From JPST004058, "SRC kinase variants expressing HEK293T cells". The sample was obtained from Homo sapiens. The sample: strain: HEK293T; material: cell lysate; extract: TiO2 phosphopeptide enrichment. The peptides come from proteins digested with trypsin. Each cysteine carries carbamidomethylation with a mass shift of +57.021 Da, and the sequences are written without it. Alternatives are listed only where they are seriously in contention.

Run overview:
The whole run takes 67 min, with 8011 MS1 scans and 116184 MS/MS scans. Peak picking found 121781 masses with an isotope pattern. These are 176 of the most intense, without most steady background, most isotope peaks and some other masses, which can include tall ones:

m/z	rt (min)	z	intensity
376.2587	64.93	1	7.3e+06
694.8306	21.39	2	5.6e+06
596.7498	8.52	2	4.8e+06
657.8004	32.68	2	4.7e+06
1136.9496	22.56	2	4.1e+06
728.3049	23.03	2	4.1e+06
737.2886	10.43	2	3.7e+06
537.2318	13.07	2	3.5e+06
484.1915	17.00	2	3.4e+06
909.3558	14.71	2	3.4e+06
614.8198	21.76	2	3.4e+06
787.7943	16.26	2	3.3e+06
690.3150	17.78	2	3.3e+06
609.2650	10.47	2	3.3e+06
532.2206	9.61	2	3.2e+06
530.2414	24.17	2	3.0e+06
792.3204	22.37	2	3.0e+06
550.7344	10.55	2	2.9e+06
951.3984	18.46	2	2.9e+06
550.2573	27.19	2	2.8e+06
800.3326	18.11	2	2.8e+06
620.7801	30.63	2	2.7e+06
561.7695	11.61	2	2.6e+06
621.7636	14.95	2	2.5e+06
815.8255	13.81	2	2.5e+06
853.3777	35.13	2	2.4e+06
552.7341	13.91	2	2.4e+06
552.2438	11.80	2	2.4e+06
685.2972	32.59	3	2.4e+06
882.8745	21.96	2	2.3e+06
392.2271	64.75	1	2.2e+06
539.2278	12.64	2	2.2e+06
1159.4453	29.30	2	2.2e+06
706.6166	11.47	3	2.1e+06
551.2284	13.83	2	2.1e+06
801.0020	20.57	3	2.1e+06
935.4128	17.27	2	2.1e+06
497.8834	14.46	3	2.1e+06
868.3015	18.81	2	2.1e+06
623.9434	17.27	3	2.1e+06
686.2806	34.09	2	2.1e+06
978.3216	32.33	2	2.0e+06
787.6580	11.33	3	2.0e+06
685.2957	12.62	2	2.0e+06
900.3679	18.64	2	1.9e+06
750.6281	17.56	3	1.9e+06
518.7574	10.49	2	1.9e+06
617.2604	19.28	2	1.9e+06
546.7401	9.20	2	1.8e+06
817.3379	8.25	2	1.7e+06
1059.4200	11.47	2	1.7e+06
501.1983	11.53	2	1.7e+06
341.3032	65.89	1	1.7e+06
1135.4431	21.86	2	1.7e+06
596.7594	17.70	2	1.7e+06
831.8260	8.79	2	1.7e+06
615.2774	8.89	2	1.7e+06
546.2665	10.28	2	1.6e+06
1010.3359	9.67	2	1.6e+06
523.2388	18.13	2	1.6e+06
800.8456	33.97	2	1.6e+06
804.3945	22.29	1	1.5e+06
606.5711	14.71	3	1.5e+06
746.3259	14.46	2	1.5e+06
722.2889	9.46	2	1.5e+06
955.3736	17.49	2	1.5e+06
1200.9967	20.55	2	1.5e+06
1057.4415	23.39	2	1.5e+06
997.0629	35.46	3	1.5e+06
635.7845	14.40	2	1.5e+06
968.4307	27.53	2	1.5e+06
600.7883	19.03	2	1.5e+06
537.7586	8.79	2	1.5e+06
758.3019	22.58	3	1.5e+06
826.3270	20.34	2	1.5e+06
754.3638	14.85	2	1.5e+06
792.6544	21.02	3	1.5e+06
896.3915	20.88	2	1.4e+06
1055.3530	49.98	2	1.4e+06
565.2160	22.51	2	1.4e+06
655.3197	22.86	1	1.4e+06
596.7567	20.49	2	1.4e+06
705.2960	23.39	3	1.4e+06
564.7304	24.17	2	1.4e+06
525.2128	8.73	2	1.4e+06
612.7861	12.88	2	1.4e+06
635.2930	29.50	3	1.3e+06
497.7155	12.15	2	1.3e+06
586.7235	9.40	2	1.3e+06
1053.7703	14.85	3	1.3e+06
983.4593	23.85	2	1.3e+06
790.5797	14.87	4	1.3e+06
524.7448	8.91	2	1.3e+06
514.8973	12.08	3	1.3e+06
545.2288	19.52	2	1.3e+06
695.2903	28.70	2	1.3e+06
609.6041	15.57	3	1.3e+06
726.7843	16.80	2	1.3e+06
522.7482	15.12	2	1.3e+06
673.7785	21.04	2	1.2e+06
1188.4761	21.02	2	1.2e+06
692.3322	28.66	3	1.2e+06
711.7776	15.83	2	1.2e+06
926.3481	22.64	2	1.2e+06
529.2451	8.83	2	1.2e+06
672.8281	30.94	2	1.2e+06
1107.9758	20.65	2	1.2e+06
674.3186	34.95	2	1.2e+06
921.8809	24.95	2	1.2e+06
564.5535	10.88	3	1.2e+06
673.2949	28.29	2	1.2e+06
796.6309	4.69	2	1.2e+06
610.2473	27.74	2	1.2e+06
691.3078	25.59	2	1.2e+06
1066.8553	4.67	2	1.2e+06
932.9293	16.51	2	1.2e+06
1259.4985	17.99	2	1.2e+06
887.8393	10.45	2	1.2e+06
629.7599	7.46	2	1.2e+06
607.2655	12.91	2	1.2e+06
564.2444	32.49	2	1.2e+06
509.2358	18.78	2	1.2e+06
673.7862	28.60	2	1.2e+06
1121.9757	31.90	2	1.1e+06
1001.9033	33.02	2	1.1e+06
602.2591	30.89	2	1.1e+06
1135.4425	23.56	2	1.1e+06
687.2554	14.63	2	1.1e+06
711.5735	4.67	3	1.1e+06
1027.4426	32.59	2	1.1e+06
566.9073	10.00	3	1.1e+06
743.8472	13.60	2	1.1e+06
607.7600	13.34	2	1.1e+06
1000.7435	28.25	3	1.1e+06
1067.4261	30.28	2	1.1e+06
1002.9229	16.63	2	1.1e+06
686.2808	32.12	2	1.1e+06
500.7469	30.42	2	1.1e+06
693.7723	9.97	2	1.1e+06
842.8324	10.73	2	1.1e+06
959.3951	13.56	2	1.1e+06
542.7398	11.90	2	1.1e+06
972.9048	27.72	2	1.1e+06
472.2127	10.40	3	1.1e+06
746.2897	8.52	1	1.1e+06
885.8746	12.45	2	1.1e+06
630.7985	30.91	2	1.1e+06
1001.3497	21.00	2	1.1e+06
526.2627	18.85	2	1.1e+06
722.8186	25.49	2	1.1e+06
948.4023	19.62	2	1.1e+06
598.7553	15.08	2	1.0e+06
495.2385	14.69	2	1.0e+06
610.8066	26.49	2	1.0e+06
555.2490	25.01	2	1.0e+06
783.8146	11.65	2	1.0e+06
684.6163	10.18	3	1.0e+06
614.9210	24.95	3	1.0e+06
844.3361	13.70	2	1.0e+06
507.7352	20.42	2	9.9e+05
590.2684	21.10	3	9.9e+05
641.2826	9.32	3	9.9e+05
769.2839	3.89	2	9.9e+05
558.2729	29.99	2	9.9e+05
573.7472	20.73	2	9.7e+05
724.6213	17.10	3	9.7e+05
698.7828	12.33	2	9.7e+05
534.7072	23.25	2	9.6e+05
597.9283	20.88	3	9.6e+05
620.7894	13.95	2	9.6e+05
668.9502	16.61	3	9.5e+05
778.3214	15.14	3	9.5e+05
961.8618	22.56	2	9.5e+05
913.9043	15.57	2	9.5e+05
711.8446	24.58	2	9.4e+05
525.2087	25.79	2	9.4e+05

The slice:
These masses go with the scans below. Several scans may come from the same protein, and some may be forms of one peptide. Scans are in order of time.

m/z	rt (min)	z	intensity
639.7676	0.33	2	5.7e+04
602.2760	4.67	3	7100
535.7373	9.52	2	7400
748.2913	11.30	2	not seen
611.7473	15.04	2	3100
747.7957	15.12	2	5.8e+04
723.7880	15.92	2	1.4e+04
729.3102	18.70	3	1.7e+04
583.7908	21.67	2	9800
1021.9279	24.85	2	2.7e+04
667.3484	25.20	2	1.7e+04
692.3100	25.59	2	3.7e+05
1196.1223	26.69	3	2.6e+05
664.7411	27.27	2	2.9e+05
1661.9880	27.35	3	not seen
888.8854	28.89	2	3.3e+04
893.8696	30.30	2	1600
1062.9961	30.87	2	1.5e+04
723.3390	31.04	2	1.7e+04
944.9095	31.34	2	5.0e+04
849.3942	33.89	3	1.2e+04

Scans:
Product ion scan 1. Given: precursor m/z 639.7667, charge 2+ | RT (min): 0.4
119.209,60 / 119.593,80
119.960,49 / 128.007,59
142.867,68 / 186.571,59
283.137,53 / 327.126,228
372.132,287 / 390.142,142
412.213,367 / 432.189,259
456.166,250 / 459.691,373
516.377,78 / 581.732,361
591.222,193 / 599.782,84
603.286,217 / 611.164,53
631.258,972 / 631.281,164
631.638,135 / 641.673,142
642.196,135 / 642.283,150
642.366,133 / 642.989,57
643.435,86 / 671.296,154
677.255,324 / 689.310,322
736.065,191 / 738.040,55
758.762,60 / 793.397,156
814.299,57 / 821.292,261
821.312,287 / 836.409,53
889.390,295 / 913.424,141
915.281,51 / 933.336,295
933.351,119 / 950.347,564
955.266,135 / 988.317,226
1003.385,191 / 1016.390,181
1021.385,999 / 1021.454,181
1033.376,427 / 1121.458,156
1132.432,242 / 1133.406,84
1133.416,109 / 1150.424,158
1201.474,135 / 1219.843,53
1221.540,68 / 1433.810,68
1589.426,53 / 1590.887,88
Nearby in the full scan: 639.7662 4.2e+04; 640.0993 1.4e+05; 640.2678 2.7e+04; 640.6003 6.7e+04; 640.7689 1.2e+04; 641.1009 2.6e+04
Putative IDs: {"KEAEGSSAEY(+79.97)K": "99%"}
From: Nuclear autoantigenic sperm protein (NASP, P49321)
Annotated peaks:
1021.385 y9+
631.258 precursor-NH3++
950.347 y8+
677.255 y5+
689.310 b7+
889.390 b9+
372.132 y2-H2O+
821.312 y7+
1132.432 b10+
1003.385 y9-H2O+
1150.424 y10+
671.296 b7-H2O+
390.142 y2+
1133.406 y10-NH3+

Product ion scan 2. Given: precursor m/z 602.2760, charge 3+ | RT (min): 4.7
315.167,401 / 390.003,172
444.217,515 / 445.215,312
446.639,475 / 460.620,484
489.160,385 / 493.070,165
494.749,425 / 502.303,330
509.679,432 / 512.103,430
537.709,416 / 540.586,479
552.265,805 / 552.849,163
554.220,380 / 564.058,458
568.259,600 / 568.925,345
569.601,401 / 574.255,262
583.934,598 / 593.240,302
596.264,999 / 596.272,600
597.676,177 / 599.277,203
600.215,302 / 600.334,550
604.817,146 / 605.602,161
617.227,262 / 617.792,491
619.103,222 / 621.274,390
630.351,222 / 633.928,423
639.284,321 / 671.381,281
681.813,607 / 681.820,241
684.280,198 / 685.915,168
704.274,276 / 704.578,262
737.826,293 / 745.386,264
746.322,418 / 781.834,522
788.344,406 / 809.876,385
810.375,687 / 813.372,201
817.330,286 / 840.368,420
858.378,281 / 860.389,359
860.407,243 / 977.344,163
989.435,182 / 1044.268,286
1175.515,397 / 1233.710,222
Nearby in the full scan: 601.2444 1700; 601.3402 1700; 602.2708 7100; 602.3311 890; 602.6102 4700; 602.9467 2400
Putative IDs: {"GEKEEEDKDDEEKPK": "99%"}
From: Heat shock protein HSP 90-beta (HSP90AB1, P08238) (or a close relative)
Annotated peaks:
552.265 y9++
810.375 y13++ M+1
596.272 precursor-H2O+++
444.217 b4+
494.749 y8++
315.167 b3+
809.876 y13++
817.330 b7+
745.386 y6+
860.407 y7+
630.351 y5+
684.280 b6-H2O+

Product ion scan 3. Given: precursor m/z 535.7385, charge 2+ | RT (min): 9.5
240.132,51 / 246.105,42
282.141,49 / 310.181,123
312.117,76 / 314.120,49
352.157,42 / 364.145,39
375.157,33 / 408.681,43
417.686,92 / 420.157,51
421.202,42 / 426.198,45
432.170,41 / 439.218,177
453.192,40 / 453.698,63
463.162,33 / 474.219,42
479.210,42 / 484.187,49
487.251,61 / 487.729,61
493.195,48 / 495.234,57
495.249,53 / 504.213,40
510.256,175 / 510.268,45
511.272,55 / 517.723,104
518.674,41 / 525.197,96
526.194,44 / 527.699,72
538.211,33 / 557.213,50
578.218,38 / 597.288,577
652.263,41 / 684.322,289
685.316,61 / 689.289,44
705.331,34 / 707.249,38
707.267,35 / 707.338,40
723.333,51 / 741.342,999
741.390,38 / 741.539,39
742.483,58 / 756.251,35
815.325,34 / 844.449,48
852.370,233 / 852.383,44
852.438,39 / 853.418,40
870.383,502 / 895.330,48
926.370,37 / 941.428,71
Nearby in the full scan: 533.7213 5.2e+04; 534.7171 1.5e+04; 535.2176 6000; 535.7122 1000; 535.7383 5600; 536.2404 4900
Putative IDs: {"EAEGSSAEYK": "99%"}
From: Nuclear autoantigenic sperm protein (NASP, P49321)
Annotated peaks:
741.342 y7+
597.288 y5+
870.383 y8+
684.322 y6+
852.370 y8-H2O+
439.218 y3+
510.256 y4+
310.181 y2+
312.117 b3-H2O+
941.428 y9+
723.333 y7-H2O+
421.202 y3-H2O+

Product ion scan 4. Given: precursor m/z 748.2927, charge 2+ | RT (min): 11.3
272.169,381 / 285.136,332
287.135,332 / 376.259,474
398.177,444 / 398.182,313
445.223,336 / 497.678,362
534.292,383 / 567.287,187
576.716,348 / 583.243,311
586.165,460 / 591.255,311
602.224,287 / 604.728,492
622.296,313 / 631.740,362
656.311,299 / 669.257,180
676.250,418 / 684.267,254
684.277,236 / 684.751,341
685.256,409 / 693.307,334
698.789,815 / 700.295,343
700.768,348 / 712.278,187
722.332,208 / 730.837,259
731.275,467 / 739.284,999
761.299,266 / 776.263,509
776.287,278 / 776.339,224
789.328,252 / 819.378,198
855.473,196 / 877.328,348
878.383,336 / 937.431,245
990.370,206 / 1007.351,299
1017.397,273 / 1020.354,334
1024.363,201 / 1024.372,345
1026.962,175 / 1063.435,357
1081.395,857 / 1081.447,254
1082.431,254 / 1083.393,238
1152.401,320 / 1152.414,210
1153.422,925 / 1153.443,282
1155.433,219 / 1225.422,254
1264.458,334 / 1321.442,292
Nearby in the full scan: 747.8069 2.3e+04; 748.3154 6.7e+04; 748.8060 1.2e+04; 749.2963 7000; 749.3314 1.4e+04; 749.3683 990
Putative IDs: {"GASQAGM(+15.99)TGY(+79.97)GM(+15.99)PR": "99%"}
From: Transgelin-2 (TAGLN2, P37802) (or a close relative)
Annotated peaks:
739.284 precursor-H2O++
1081.395 y9+
272.169 y2+
631.740 y11-H2O++
576.716 y10++
877.328 y7+
1020.354 b10+
287.135 internal ASQ
1007.351 y8-NH3+
1321.442 b13+
602.224 b7-NH3+
776.287 y6+
684.267 y12++
1152.414 y10+
1024.363 y8+
712.278 y6-CH4SO+

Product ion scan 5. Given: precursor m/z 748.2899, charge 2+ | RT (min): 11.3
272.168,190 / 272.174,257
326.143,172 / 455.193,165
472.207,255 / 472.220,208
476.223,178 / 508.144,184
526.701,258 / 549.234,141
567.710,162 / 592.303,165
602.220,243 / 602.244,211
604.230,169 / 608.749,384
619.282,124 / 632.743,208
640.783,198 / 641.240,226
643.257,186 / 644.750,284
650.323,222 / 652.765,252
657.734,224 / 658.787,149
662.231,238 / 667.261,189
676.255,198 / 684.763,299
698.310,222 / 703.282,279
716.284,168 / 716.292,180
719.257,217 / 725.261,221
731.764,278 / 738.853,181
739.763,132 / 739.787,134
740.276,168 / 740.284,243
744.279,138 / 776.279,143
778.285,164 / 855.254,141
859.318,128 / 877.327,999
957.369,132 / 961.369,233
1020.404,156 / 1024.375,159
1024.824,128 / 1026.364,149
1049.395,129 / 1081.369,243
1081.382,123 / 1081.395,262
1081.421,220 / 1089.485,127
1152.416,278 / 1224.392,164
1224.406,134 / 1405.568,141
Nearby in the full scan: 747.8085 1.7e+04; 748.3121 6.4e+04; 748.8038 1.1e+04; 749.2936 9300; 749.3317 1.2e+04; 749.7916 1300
The same precursor as scan 4 and at about the same time. Shared peaks include scan 4's y2+, y6+, y7+, y8+, y9+ and y10+.
Putative IDs: {"GASQAGM(+15.99)TGY(+79.97)GM(+15.99)PR": "99%"}
From: Transgelin-2 (TAGLN2, P37802) (or a close relative)
Annotated peaks:
877.327 y7+
703.282 b8-NH3+
1152.416 y10+
272.174 y2+
602.220 b7-NH3+
719.257 y5+
472.220 b6+
716.292 precursor-CH4SO++
476.223 y4+
326.143 b4-H2O+
455.193 b6-NH3+
567.710 y10-H2O++
1024.375 y8+
776.279 y6+
1224.406 b12+
859.318 y7-H2O+
1081.382 y9+

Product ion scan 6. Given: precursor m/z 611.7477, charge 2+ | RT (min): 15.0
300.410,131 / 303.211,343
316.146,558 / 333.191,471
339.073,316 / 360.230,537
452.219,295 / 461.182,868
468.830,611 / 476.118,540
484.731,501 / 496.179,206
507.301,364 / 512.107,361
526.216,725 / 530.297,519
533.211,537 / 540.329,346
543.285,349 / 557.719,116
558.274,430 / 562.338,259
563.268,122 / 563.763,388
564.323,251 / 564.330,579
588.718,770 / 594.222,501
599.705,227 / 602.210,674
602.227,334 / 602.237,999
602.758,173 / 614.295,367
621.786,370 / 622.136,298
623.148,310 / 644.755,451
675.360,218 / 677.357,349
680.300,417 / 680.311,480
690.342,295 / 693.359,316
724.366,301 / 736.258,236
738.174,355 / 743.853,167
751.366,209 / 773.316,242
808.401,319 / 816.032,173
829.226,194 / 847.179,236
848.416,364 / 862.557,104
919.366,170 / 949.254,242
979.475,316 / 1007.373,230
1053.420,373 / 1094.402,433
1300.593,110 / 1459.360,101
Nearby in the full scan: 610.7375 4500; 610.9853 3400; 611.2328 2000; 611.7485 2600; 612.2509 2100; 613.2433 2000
Putative IDs: {"GNY(+79.97)DEGFGRK": "90%"}
From: LIM domain-containing protein 2 (LIMD2, Q9BT23)
Annotated peaks:
526.216 y8++
360.230 y3+
507.301 y4+
512.107 b4-H2O+
303.211 y2+
808.401 y7+
693.359 y6+
564.323 y5+
675.360 y6-H2O+

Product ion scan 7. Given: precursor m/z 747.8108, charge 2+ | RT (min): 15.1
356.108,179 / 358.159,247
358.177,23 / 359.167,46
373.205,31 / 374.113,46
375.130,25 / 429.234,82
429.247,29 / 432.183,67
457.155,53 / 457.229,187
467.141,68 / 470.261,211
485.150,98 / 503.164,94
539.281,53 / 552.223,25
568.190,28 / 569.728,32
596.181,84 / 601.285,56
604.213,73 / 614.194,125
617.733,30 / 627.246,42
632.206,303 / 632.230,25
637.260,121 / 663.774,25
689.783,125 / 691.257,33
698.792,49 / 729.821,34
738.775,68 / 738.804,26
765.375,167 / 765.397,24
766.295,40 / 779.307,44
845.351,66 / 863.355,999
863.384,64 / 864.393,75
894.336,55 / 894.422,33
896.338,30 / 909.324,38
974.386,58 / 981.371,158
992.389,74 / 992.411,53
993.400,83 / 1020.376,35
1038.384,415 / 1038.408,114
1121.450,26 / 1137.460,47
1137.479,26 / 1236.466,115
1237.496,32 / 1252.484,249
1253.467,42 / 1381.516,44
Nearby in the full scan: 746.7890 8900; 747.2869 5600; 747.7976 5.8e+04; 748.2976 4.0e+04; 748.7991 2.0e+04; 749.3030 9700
Putative IDs: {"IEDVGSDEEDDSGK": "99%"}
From: Heat shock protein HSP 90-beta (HSP90AB1, P08238) (or a close relative)
Annotated peaks:
1038.384 y10+
1252.484 y12+
358.159 b3+
457.229 b4+
981.371 y9+
429.234 a4+
845.351 b8+
974.386 b9+
601.285 b6+
894.336 y8+
1137.460 y11+
779.307 y7+
1381.516 y13+
1020.376 y10-H2O+
691.257 y13++
617.733 y12-H2O++
738.804 precursor-H2O++

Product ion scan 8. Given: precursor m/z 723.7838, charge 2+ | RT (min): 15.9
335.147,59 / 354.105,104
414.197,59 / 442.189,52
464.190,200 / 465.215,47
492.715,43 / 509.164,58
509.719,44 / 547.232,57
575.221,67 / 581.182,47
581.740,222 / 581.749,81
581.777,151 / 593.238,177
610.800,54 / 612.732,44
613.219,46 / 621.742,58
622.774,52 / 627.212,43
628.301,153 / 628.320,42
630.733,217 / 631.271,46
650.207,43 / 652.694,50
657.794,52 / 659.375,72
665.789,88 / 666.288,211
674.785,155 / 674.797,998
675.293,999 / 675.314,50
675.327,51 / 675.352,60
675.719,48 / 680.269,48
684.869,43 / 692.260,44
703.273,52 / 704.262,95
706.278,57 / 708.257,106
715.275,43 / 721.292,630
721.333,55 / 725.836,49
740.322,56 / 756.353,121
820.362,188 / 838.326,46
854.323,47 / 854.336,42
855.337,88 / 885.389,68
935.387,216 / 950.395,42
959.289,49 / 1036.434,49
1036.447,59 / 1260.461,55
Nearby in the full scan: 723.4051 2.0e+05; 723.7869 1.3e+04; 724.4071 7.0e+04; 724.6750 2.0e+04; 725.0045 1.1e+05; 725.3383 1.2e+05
Putative IDs: {"SVS(+79.97)GTDVQEECR": "98%"}
From: Nuclear autoantigenic sperm protein (NASP, P49321)
Annotated peaks:
675.293 precursor-H3PO4++ M+1
674.797 precursor-H3PO4++
721.292 y5+
581.740 y10-H3PO4++
630.733 y10++
935.387 y7+
464.190 y3+
820.362 y6+
593.238 y4+
628.301 b7-H3PO4+
756.353 b8-H3PO4+
708.257 b7-H2O+
354.105 b3+
704.262 y5-NH3+
885.389 b9-H3PO4+
575.221 y4-H2O+
335.147 y2+
414.197 b5-H3PO4+
547.232 y9++
1260.461 y10+
703.273 y5-H2O+
1036.434 y8+
680.269 y11++
854.323 b8+
631.271 y11-H3PO4++
509.719 y8-H2O++
627.212 b6+
715.275 precursor-NH3++

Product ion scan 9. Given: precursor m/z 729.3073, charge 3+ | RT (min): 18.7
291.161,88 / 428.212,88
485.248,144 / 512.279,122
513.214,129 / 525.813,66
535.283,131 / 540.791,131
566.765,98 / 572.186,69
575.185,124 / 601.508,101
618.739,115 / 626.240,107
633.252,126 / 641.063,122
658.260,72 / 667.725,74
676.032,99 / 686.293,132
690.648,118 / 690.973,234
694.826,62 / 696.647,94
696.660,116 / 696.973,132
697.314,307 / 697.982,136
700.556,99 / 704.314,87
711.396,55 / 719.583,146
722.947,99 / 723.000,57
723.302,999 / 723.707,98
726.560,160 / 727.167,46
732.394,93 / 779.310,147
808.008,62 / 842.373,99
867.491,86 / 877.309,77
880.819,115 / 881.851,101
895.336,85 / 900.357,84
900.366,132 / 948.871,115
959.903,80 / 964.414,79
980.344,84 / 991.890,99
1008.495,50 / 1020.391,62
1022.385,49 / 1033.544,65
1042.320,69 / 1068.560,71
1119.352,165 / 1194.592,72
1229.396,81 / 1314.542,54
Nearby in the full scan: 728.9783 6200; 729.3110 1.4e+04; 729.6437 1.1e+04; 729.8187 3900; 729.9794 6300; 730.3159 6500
Putative IDs: {"EEKPKIEDVGS(+79.97)DEEDDSGK": "98%"}
From: Heat shock protein HSP 90-beta (HSP90AB1, P08238) (or a close relative)
Annotated peaks:
723.302 precursor-H2O+++
779.310 y7+
485.248 b8++
686.293 y18+++
900.366 y16++
881.851 b15-H2O++
991.890 b17++
696.647 precursor-H3PO4+++
291.161 y3+
704.314 b12++
964.414 y17++
877.309 y8-NH3+
1194.592 b11-H3PO4+
1068.560 b9+
1020.391 b18++

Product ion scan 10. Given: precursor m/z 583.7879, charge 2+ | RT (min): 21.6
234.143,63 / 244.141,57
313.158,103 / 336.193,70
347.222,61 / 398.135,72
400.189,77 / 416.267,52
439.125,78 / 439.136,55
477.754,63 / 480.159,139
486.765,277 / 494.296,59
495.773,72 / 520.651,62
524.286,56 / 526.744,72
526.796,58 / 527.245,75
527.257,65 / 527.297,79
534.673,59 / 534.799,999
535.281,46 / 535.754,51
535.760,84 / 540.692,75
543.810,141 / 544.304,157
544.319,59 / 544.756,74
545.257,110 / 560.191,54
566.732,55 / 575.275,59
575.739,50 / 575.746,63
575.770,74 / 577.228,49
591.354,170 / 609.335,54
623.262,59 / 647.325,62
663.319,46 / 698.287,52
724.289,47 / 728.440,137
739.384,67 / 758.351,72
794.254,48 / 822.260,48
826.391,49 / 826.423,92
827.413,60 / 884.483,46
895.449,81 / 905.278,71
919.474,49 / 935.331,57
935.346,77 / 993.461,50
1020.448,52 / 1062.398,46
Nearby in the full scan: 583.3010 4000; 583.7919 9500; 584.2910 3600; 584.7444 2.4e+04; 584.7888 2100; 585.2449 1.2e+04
Putative IDs: {"RDS(+79.97)ALQQLR": "98%"}
From: Centrosomal protein of 85 kDa (CEP85, Q6P2H3)
Annotated peaks:
534.799 precursor-H3PO4++
728.440 y6+
895.449 y7+
527.297 y4-NH3+
575.275 precursor-NH3++
544.319 y4+
623.262 b5+
244.141 a2+
439.136 b3+
416.267 y3+
993.461 y8-NH3+

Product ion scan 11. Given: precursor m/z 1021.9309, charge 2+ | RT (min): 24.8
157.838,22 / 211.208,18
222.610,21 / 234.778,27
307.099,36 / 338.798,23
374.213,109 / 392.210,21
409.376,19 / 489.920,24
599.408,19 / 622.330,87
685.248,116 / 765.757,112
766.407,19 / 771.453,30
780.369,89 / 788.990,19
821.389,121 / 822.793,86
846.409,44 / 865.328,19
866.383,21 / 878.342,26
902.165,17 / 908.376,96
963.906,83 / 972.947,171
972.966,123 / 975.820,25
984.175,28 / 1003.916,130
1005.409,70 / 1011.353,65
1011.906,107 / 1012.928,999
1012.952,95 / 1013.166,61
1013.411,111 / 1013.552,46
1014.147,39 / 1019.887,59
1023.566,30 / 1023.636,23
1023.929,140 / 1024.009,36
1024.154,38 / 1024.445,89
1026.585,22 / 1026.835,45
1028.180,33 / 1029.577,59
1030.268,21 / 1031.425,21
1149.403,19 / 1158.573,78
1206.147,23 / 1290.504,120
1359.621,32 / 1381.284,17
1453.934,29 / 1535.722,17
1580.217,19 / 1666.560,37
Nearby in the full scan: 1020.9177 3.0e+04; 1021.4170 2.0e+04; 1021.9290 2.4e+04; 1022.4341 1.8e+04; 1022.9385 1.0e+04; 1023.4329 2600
Putative IDs: {"ESSNS(+79.97)VSNHQLSGFDQAR": "65%", "ESSNSVS(+79.97)NHQLSGFDQAR": "20%"}
From: HBS1-like protein (HBS1L, Q9Y450), if the peptide is right
Annotated peaks (first sequence):
1012.928 precursor-H2O++
972.947 precursor-H3PO4++
821.389 y15-H3PO4++
1013.411 precursor-NH3++
374.213 y3+
780.369 y7+
1158.573 y10+
1359.621 y12+

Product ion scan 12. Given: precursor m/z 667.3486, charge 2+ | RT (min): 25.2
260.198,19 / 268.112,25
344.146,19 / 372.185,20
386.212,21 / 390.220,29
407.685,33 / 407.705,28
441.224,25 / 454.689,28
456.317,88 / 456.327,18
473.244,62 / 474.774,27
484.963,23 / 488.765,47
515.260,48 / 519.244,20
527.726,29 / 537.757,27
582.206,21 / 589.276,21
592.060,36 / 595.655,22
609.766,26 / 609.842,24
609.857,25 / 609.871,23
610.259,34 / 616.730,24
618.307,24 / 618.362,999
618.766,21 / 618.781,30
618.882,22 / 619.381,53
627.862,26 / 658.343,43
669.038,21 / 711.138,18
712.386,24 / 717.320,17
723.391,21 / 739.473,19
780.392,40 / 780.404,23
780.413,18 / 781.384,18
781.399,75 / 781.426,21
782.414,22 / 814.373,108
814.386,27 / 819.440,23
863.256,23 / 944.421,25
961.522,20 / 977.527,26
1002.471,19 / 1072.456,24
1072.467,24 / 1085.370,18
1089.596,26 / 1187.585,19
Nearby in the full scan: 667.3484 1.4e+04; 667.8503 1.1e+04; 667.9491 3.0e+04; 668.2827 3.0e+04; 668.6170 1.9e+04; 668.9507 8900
Putative IDs: {"RQTEPVS(+79.97)PVLK": "99%"}
From: ZZ-type zinc finger-containing protein 3 (ZZZ3, Q8IYH5)
Annotated peaks:
618.362 precursor-H3PO4++
456.317 y4+
515.260 b4+
488.765 b9-H3PO4++
658.343 precursor-H2O++
537.757 b9++
1089.596 b10-H3PO4+
780.404 b7-H3PO4+
819.440 y7+
386.212 b3+
260.198 y2+
1187.585 b10+
Further peaks fit a co-eluting peptide: LFEEPEDPSNR/2 at m/z 666.81, with y4+ 473.244, b4+ 519.244, y6+ 717.320, y7+ 814.373, y9+ 1072.456

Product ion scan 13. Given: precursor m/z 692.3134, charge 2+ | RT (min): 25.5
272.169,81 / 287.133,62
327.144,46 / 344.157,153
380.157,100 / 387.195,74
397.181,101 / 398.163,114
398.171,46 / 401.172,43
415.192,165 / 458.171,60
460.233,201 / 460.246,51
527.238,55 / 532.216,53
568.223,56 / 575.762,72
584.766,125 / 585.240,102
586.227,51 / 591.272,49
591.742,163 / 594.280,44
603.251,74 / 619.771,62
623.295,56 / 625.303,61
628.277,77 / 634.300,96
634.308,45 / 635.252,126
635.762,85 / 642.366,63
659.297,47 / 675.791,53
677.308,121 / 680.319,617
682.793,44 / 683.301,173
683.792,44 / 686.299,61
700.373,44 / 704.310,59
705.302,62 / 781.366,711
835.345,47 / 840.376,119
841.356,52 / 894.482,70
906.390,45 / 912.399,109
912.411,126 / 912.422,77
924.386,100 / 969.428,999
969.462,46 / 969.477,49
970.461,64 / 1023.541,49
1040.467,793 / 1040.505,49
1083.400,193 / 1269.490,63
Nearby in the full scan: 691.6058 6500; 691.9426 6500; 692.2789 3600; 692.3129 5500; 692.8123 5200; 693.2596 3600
Against scan 5, this peptide measures about 111.95 Da lighter. The peaks in common include that scan's y2+. Shifted by that mass: that scan's y8+ to 912.411, y9+ to 969.428, y10+ to 1040.467.
Putative IDs: {"GASQAGMTGYGMPR": "99%"}
From: Transgelin-2 (TAGLN2, P37802) (or a close relative)
Annotated peaks:
969.428 y9+
1040.467 y10+
781.366 y7+
680.319 y6+
460.233 y4+
683.301 precursor-H2O++
415.192 b5+
344.157 b4+
912.411 y8+
584.766 y11++
585.240 b7-H2O+
397.181 b5-H2O+
924.386 b10+
272.169 y2+
628.277 y12++
603.251 b7+
387.195 a5+
575.762 y11-H2O++
287.133 internal ASQ
619.771 y12-NH3++
686.299 b8-H2O+
704.310 b8+
623.295 y5+
586.227 b7-NH3+
398.171 b5-NH3+
906.390 b10-H2O+
683.792 precursor-NH3++

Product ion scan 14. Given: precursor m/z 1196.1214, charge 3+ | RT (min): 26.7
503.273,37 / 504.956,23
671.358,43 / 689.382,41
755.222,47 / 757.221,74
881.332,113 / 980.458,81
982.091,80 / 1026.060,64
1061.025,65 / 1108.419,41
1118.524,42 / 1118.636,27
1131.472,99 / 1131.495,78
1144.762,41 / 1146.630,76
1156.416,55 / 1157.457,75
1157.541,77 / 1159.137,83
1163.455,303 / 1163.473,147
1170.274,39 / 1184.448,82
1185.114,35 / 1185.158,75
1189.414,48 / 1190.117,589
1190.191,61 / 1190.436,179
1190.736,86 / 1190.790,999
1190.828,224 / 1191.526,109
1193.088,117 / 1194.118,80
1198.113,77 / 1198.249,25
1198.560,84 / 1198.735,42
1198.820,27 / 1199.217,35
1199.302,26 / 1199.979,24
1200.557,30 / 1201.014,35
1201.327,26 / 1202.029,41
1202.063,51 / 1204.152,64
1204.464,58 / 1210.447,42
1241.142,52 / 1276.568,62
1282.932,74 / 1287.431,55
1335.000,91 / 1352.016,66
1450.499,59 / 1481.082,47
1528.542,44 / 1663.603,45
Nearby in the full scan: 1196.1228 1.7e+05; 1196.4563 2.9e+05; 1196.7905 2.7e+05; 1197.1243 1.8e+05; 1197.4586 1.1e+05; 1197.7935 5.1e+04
Putative IDs: {"EGEET(+79.97)EGSEEDDKENDKT(+79.97)EEMPNDSVLENK": "20%", "EGEET(+79.97)EGS(+79.97)EEDDKENDKTEEMPNDSVLENK": "15%", "EGEET(+79.97)EGSEEDDKENDKTEEMPNDS(+79.97)VLENK": "10%", "EGEETEGS(+79.97)EEDDKENDKT(+79.97)EEMPNDSVLENK": "5%"}
From: Nuclear autoantigenic sperm protein (NASP, P49321), if the peptide is right
Annotated peaks (first sequence):
1190.117 precursor-H2O+++
1163.455 precursor-H3PO4+++
1190.436 precursor-NH3+++
755.222 b6+
1481.082 y25++
1663.603 b28++
689.382 y6+
503.273 y4+

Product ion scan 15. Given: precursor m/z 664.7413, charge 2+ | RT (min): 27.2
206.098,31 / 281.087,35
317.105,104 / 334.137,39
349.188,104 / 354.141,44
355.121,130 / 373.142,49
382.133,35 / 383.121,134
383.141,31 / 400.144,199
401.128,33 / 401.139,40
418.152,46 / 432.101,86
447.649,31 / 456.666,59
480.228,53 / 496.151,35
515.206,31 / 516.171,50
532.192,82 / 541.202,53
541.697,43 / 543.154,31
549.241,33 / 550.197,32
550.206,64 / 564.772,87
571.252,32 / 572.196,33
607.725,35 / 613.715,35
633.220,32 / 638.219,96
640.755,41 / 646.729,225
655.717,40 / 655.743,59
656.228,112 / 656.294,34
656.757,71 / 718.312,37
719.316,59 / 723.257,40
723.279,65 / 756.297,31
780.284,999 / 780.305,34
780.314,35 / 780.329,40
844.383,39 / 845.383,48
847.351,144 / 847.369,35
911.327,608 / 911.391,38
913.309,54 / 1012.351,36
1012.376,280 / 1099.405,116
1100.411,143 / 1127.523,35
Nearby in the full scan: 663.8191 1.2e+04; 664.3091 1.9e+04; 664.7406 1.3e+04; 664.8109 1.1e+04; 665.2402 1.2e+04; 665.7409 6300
Putative IDs: {"DNSTMGY(+79.97)MMAK": "99%"}
From: Heat shock protein HSP 90-beta (HSP90AB1, P08238) (or a close relative)
Annotated peaks:
780.284 y6+
911.327 y7+
1012.376 y8+
400.144 b4-H2O+
1100.411 y9+ M+1
1099.405 y9+
656.228 precursor-NH3++
317.105 b3+
349.188 y3+
432.101 internal MGY(+79.97)
550.206 y9++
655.743 precursor-H2O++
541.202 y9-H2O++
480.228 y4+
418.152 b4+
541.697 y9-NH3++
723.257 y5+
382.133 y6-NH3++
401.128 b4-NH3+
447.649 y7-NH3++

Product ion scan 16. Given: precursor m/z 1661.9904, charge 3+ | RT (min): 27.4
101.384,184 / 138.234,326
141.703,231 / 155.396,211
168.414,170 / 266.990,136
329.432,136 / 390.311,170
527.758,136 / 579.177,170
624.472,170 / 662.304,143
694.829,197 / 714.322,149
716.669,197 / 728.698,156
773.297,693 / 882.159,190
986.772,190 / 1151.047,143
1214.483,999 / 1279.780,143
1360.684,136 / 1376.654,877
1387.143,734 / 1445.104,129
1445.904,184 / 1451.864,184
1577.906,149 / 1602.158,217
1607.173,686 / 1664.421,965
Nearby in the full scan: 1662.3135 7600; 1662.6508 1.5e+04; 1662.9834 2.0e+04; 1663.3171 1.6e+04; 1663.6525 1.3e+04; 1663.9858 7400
Putative IDs: no peptide assigned

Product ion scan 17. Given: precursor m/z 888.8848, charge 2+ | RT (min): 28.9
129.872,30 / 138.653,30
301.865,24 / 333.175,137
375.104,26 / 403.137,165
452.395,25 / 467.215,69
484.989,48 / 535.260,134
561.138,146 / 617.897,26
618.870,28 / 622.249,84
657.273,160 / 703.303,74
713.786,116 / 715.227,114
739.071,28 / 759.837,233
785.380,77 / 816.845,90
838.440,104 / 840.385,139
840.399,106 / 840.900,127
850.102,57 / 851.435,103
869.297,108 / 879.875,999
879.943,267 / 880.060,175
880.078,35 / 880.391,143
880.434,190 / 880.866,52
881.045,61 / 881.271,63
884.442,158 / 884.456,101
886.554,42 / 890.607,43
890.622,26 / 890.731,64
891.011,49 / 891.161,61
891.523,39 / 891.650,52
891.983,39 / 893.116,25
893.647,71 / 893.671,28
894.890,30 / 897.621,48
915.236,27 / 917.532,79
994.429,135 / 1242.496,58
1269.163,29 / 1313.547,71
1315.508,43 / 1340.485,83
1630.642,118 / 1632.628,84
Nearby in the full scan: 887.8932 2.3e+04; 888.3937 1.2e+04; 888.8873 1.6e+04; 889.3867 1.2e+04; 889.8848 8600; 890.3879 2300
Putative IDs: {"EELREQVY(+79.97)DAMGEK": "99%"}
From: Nuclear autoantigenic sperm protein (NASP, P49321)
Annotated peaks:
879.875 precursor-H2O++
759.837 y12++
657.273 b10++
884.442 b7+
561.138 internal Y(+79.97)DAM
333.175 y3+
535.260 y5+
1630.642 b13+
713.786 b11-H2O++
785.380 b6+
703.303 y11++
1313.547 b10+
1242.496 b9+

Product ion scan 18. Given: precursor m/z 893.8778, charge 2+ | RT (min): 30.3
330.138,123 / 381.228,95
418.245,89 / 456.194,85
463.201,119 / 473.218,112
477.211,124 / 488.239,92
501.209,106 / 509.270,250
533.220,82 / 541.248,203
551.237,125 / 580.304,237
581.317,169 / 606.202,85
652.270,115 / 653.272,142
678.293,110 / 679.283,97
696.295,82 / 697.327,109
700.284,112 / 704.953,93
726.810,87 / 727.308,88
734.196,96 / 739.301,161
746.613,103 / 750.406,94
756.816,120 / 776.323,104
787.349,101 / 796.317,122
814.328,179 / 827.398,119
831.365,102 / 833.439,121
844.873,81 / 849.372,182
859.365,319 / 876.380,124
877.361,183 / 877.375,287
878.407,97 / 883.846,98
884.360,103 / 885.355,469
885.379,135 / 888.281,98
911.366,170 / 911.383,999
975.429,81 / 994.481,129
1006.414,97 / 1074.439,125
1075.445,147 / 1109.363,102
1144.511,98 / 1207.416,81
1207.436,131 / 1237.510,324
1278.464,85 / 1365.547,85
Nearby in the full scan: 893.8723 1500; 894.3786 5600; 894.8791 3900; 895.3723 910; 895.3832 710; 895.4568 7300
Putative IDs: {"GYNSQY(+79.97)DEAVAQFSK": "98%"}
From: Nuclear autoantigenic sperm protein (NASP, P49321)
Annotated peaks:
885.355 precursor-NH3++
1237.510 y10+
509.270 y4+
580.304 y5+
1207.436 b10+
994.481 y9+
330.138 internal NSQ
750.406 y7+
727.308 y12++ M+1
726.810 y12++
1365.547 y11+
1278.464 b11+
844.873 precursor-H3PO4++

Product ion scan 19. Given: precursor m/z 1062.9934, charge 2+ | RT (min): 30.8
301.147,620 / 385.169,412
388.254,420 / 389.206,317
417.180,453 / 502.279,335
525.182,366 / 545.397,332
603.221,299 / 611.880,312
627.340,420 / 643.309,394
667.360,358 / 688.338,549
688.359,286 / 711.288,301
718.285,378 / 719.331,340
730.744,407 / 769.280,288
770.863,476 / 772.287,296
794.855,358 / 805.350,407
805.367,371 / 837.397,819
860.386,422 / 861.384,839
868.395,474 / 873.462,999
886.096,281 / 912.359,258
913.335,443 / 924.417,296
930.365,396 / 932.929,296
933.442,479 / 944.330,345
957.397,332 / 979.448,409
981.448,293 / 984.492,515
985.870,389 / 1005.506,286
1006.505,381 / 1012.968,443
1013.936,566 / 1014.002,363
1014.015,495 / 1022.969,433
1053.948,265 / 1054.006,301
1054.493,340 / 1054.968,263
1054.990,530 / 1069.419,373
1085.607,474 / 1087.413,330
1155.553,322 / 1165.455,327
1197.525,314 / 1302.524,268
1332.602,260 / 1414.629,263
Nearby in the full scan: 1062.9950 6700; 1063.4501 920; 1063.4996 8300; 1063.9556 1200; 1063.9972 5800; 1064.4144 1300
Putative IDs: {"YPTEGIS(+79.97)HVTSPSSDVIQK": "60%", "LAERSEVAAGGGS(+79.97)WDDRLR": "5%"}
From: Centrosomal protein of 85 kDa (CEP85, Q6P2H3), if the peptide is right
Annotated peaks (first sequence):
873.462 y8+
1054.990 precursor-NH3++ M+1
770.863 b15-H3PO4++
388.254 y3+
643.309 b6-H2O+
1014.002 precursor-H3PO4++
1054.493 precursor-NH3++
1054.006 precursor-H2O++
924.417 y17-NH3++
932.929 y17++
981.448 y18++

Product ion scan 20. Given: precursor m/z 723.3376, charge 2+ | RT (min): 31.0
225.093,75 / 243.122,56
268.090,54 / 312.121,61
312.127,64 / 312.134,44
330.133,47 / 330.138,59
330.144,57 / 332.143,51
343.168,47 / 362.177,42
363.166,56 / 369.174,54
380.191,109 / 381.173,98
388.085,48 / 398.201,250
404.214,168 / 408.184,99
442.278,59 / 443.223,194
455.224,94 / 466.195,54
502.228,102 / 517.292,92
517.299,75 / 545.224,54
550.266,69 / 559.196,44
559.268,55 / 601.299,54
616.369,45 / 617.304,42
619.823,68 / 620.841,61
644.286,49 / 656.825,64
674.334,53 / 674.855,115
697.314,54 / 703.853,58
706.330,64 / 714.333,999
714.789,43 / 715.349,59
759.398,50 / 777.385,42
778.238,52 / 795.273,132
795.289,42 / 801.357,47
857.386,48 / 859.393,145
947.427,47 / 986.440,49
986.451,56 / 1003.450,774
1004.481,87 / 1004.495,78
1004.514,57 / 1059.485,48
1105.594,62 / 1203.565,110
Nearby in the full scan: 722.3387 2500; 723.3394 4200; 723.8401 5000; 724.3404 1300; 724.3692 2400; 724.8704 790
Putative IDs: {"QNSIGSY(+79.97)VLQEK": "95%"}
From: ZZ-type zinc finger-containing protein 3 (ZZZ3, Q8IYH5)
Annotated peaks:
714.333 precursor-H2O++
1003.450 y8+
443.223 b4+
404.214 y3+
859.393 y6+
1203.565 y10+
502.228 y8++
517.299 y4+
550.266 y9-NH3++
330.138 b3+
986.440 y8-NH3+
616.369 y5+
312.134 b3-H2O+

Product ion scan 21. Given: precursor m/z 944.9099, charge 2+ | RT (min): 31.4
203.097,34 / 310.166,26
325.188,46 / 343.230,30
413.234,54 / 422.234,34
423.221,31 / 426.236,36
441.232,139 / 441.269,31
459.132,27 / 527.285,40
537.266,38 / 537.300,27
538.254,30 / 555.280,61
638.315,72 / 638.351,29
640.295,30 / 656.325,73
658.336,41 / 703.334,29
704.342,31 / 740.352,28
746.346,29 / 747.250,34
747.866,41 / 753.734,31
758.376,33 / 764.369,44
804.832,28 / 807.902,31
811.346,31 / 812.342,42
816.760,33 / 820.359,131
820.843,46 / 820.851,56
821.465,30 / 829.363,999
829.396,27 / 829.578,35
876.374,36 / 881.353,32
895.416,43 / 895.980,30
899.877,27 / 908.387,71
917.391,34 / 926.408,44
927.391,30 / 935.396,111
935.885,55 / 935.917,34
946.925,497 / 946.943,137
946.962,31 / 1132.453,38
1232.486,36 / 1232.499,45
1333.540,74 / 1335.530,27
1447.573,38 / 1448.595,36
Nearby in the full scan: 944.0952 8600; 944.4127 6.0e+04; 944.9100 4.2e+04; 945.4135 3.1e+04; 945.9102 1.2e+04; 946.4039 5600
Putative IDs: {"TEPINTTYSY(+79.97)TDFQK isolated at M+1": "65%", "TEPINTTY(+79.97)SYTDFQK isolated at M+1": "25%"}
From: DDB1- and CUL4-associated factor 16 (DCAF16, Q9NXF7)
Annotated peaks (first sequence):
829.363 y13++
441.232 b4+
820.359 y13-H2O++
935.396 precursor-H2O++
1333.540 y10+
656.325 b6+
638.315 y5+
555.280 b5+
820.851 y13-NH3++
935.885 precursor-NH3++
325.188 internal PIN
895.416 precursor-H3PO4++
527.285 a5+
537.266 y4+
1447.573 y11+
1232.486 y9+
426.236 internal PINT
422.234 y3+
881.353 y6+
423.221 b4-H2O+
538.254 b5-NH3+
740.352 b7-NH3+

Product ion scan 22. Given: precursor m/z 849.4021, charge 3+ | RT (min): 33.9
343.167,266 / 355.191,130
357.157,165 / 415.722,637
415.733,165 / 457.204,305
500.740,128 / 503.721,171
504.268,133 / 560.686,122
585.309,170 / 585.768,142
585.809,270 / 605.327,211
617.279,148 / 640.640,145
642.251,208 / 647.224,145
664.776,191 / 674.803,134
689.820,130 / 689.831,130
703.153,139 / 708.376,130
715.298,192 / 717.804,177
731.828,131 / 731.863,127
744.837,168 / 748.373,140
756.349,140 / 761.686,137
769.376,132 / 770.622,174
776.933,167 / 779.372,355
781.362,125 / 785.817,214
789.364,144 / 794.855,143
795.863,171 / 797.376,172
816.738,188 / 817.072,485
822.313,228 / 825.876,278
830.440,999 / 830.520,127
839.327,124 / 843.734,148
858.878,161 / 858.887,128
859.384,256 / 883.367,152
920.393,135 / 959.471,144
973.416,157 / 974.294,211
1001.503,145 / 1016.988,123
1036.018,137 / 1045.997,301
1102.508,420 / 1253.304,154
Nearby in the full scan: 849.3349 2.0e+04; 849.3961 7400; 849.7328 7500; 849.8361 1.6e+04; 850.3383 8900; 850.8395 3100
Putative IDs: {"DGAVNGPSVVGDQT(+79.97)PIEPQTSIER": "90%"}
From: Nuclear autoantigenic sperm protein (NASP, P49321)
Annotated peaks:
830.440 y7+
415.722 y7++
817.072 precursor-H3PO4+++ M+1
1102.508 y20++
779.372 b9-H2O+
457.204 b5+
825.876 y14++
343.167 b4+
605.327 y5+
816.738 precursor-H3PO4+++
797.376 b9+
585.309 y10++
843.734 precursor-NH3+++
959.471 y8+
748.373 y13-H3PO4++
504.268 y4+
1016.988 y18++

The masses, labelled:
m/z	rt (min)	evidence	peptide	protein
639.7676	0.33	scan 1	KEAEGSSAEY(+79.97)K	NASP
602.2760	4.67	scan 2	GEKEEEDKDDEEKPK	HSP90AB1 (or a close relative)
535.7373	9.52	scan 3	EAEGSSAEYK	NASP
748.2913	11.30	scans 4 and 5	GASQAGM(+15.99)TGY(+79.97)GM(+15.99)PR	TAGLN2 (or a close relative)
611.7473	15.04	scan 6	GNY(+79.97)DEGFGRK	LIMD2
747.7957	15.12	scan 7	IEDVGSDEEDDSGK	HSP90AB1 (or a close relative)
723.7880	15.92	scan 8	SVS(+79.97)GTDVQEECR	NASP
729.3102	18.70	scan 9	EEKPKIEDVGS(+79.97)DEEDDSGK	HSP90AB1 (or a close relative)
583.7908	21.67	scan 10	RDS(+79.97)ALQQLR	CEP85
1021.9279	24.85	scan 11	ESSNS(+79.97)VSNHQLSGFDQAR (uncertain)	HBS1L, if the peptide is right
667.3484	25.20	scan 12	RQTEPVS(+79.97)PVLK	ZZZ3
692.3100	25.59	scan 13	GASQAGMTGYGMPR	TAGLN2 (or a close relative)
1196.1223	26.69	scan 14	EGEET(+79.97)EGSEEDDKENDKT(+79.97)EEMPNDSVLENK (only a guess)	NASP, if the peptide is right
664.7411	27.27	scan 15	DNSTMGY(+79.97)MMAK	HSP90AB1 (or a close relative)
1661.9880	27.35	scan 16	unassigned	-
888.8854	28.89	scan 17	EELREQVY(+79.97)DAMGEK	NASP
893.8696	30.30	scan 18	GYNSQY(+79.97)DEAVAQFSK	NASP
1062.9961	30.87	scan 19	YPTEGIS(+79.97)HVTSPSSDVIQK (uncertain)	CEP85, if the peptide is right
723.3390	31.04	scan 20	QNSIGSY(+79.97)VLQEK	ZZZ3
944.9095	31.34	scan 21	TEPINTTYSY(+79.97)TDFQK isolated at M+1 (site uncertain)	DCAF16
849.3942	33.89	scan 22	DGAVNGPSVVGDQT(+79.97)PIEPQTSIER	NASP

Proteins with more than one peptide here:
- Scans 1, 3, 8, 17, 18 and 22: 6 peptides of Nuclear autoantigenic sperm protein (NASP, P49321). These scans cover residues 141-154, 244-255, 377-400, 595-609 and 626-636 of its 788 residues. Scan 14 may belong here too.
- Scans 2, 7, 9 and 15: 4 peptides of Heat shock protein HSP 90-beta (HSP90AB1, P08238). These scans cover residues 235-263 and 613-623 of its 724 residues. Each could also come from a close relative.
- Scans 12 and 20: 2 peptides of ZZ-type zinc finger-containing protein 3 (ZZZ3, Q8IYH5). These scans cover residues 107-117 and 226-237 of its 903 residues.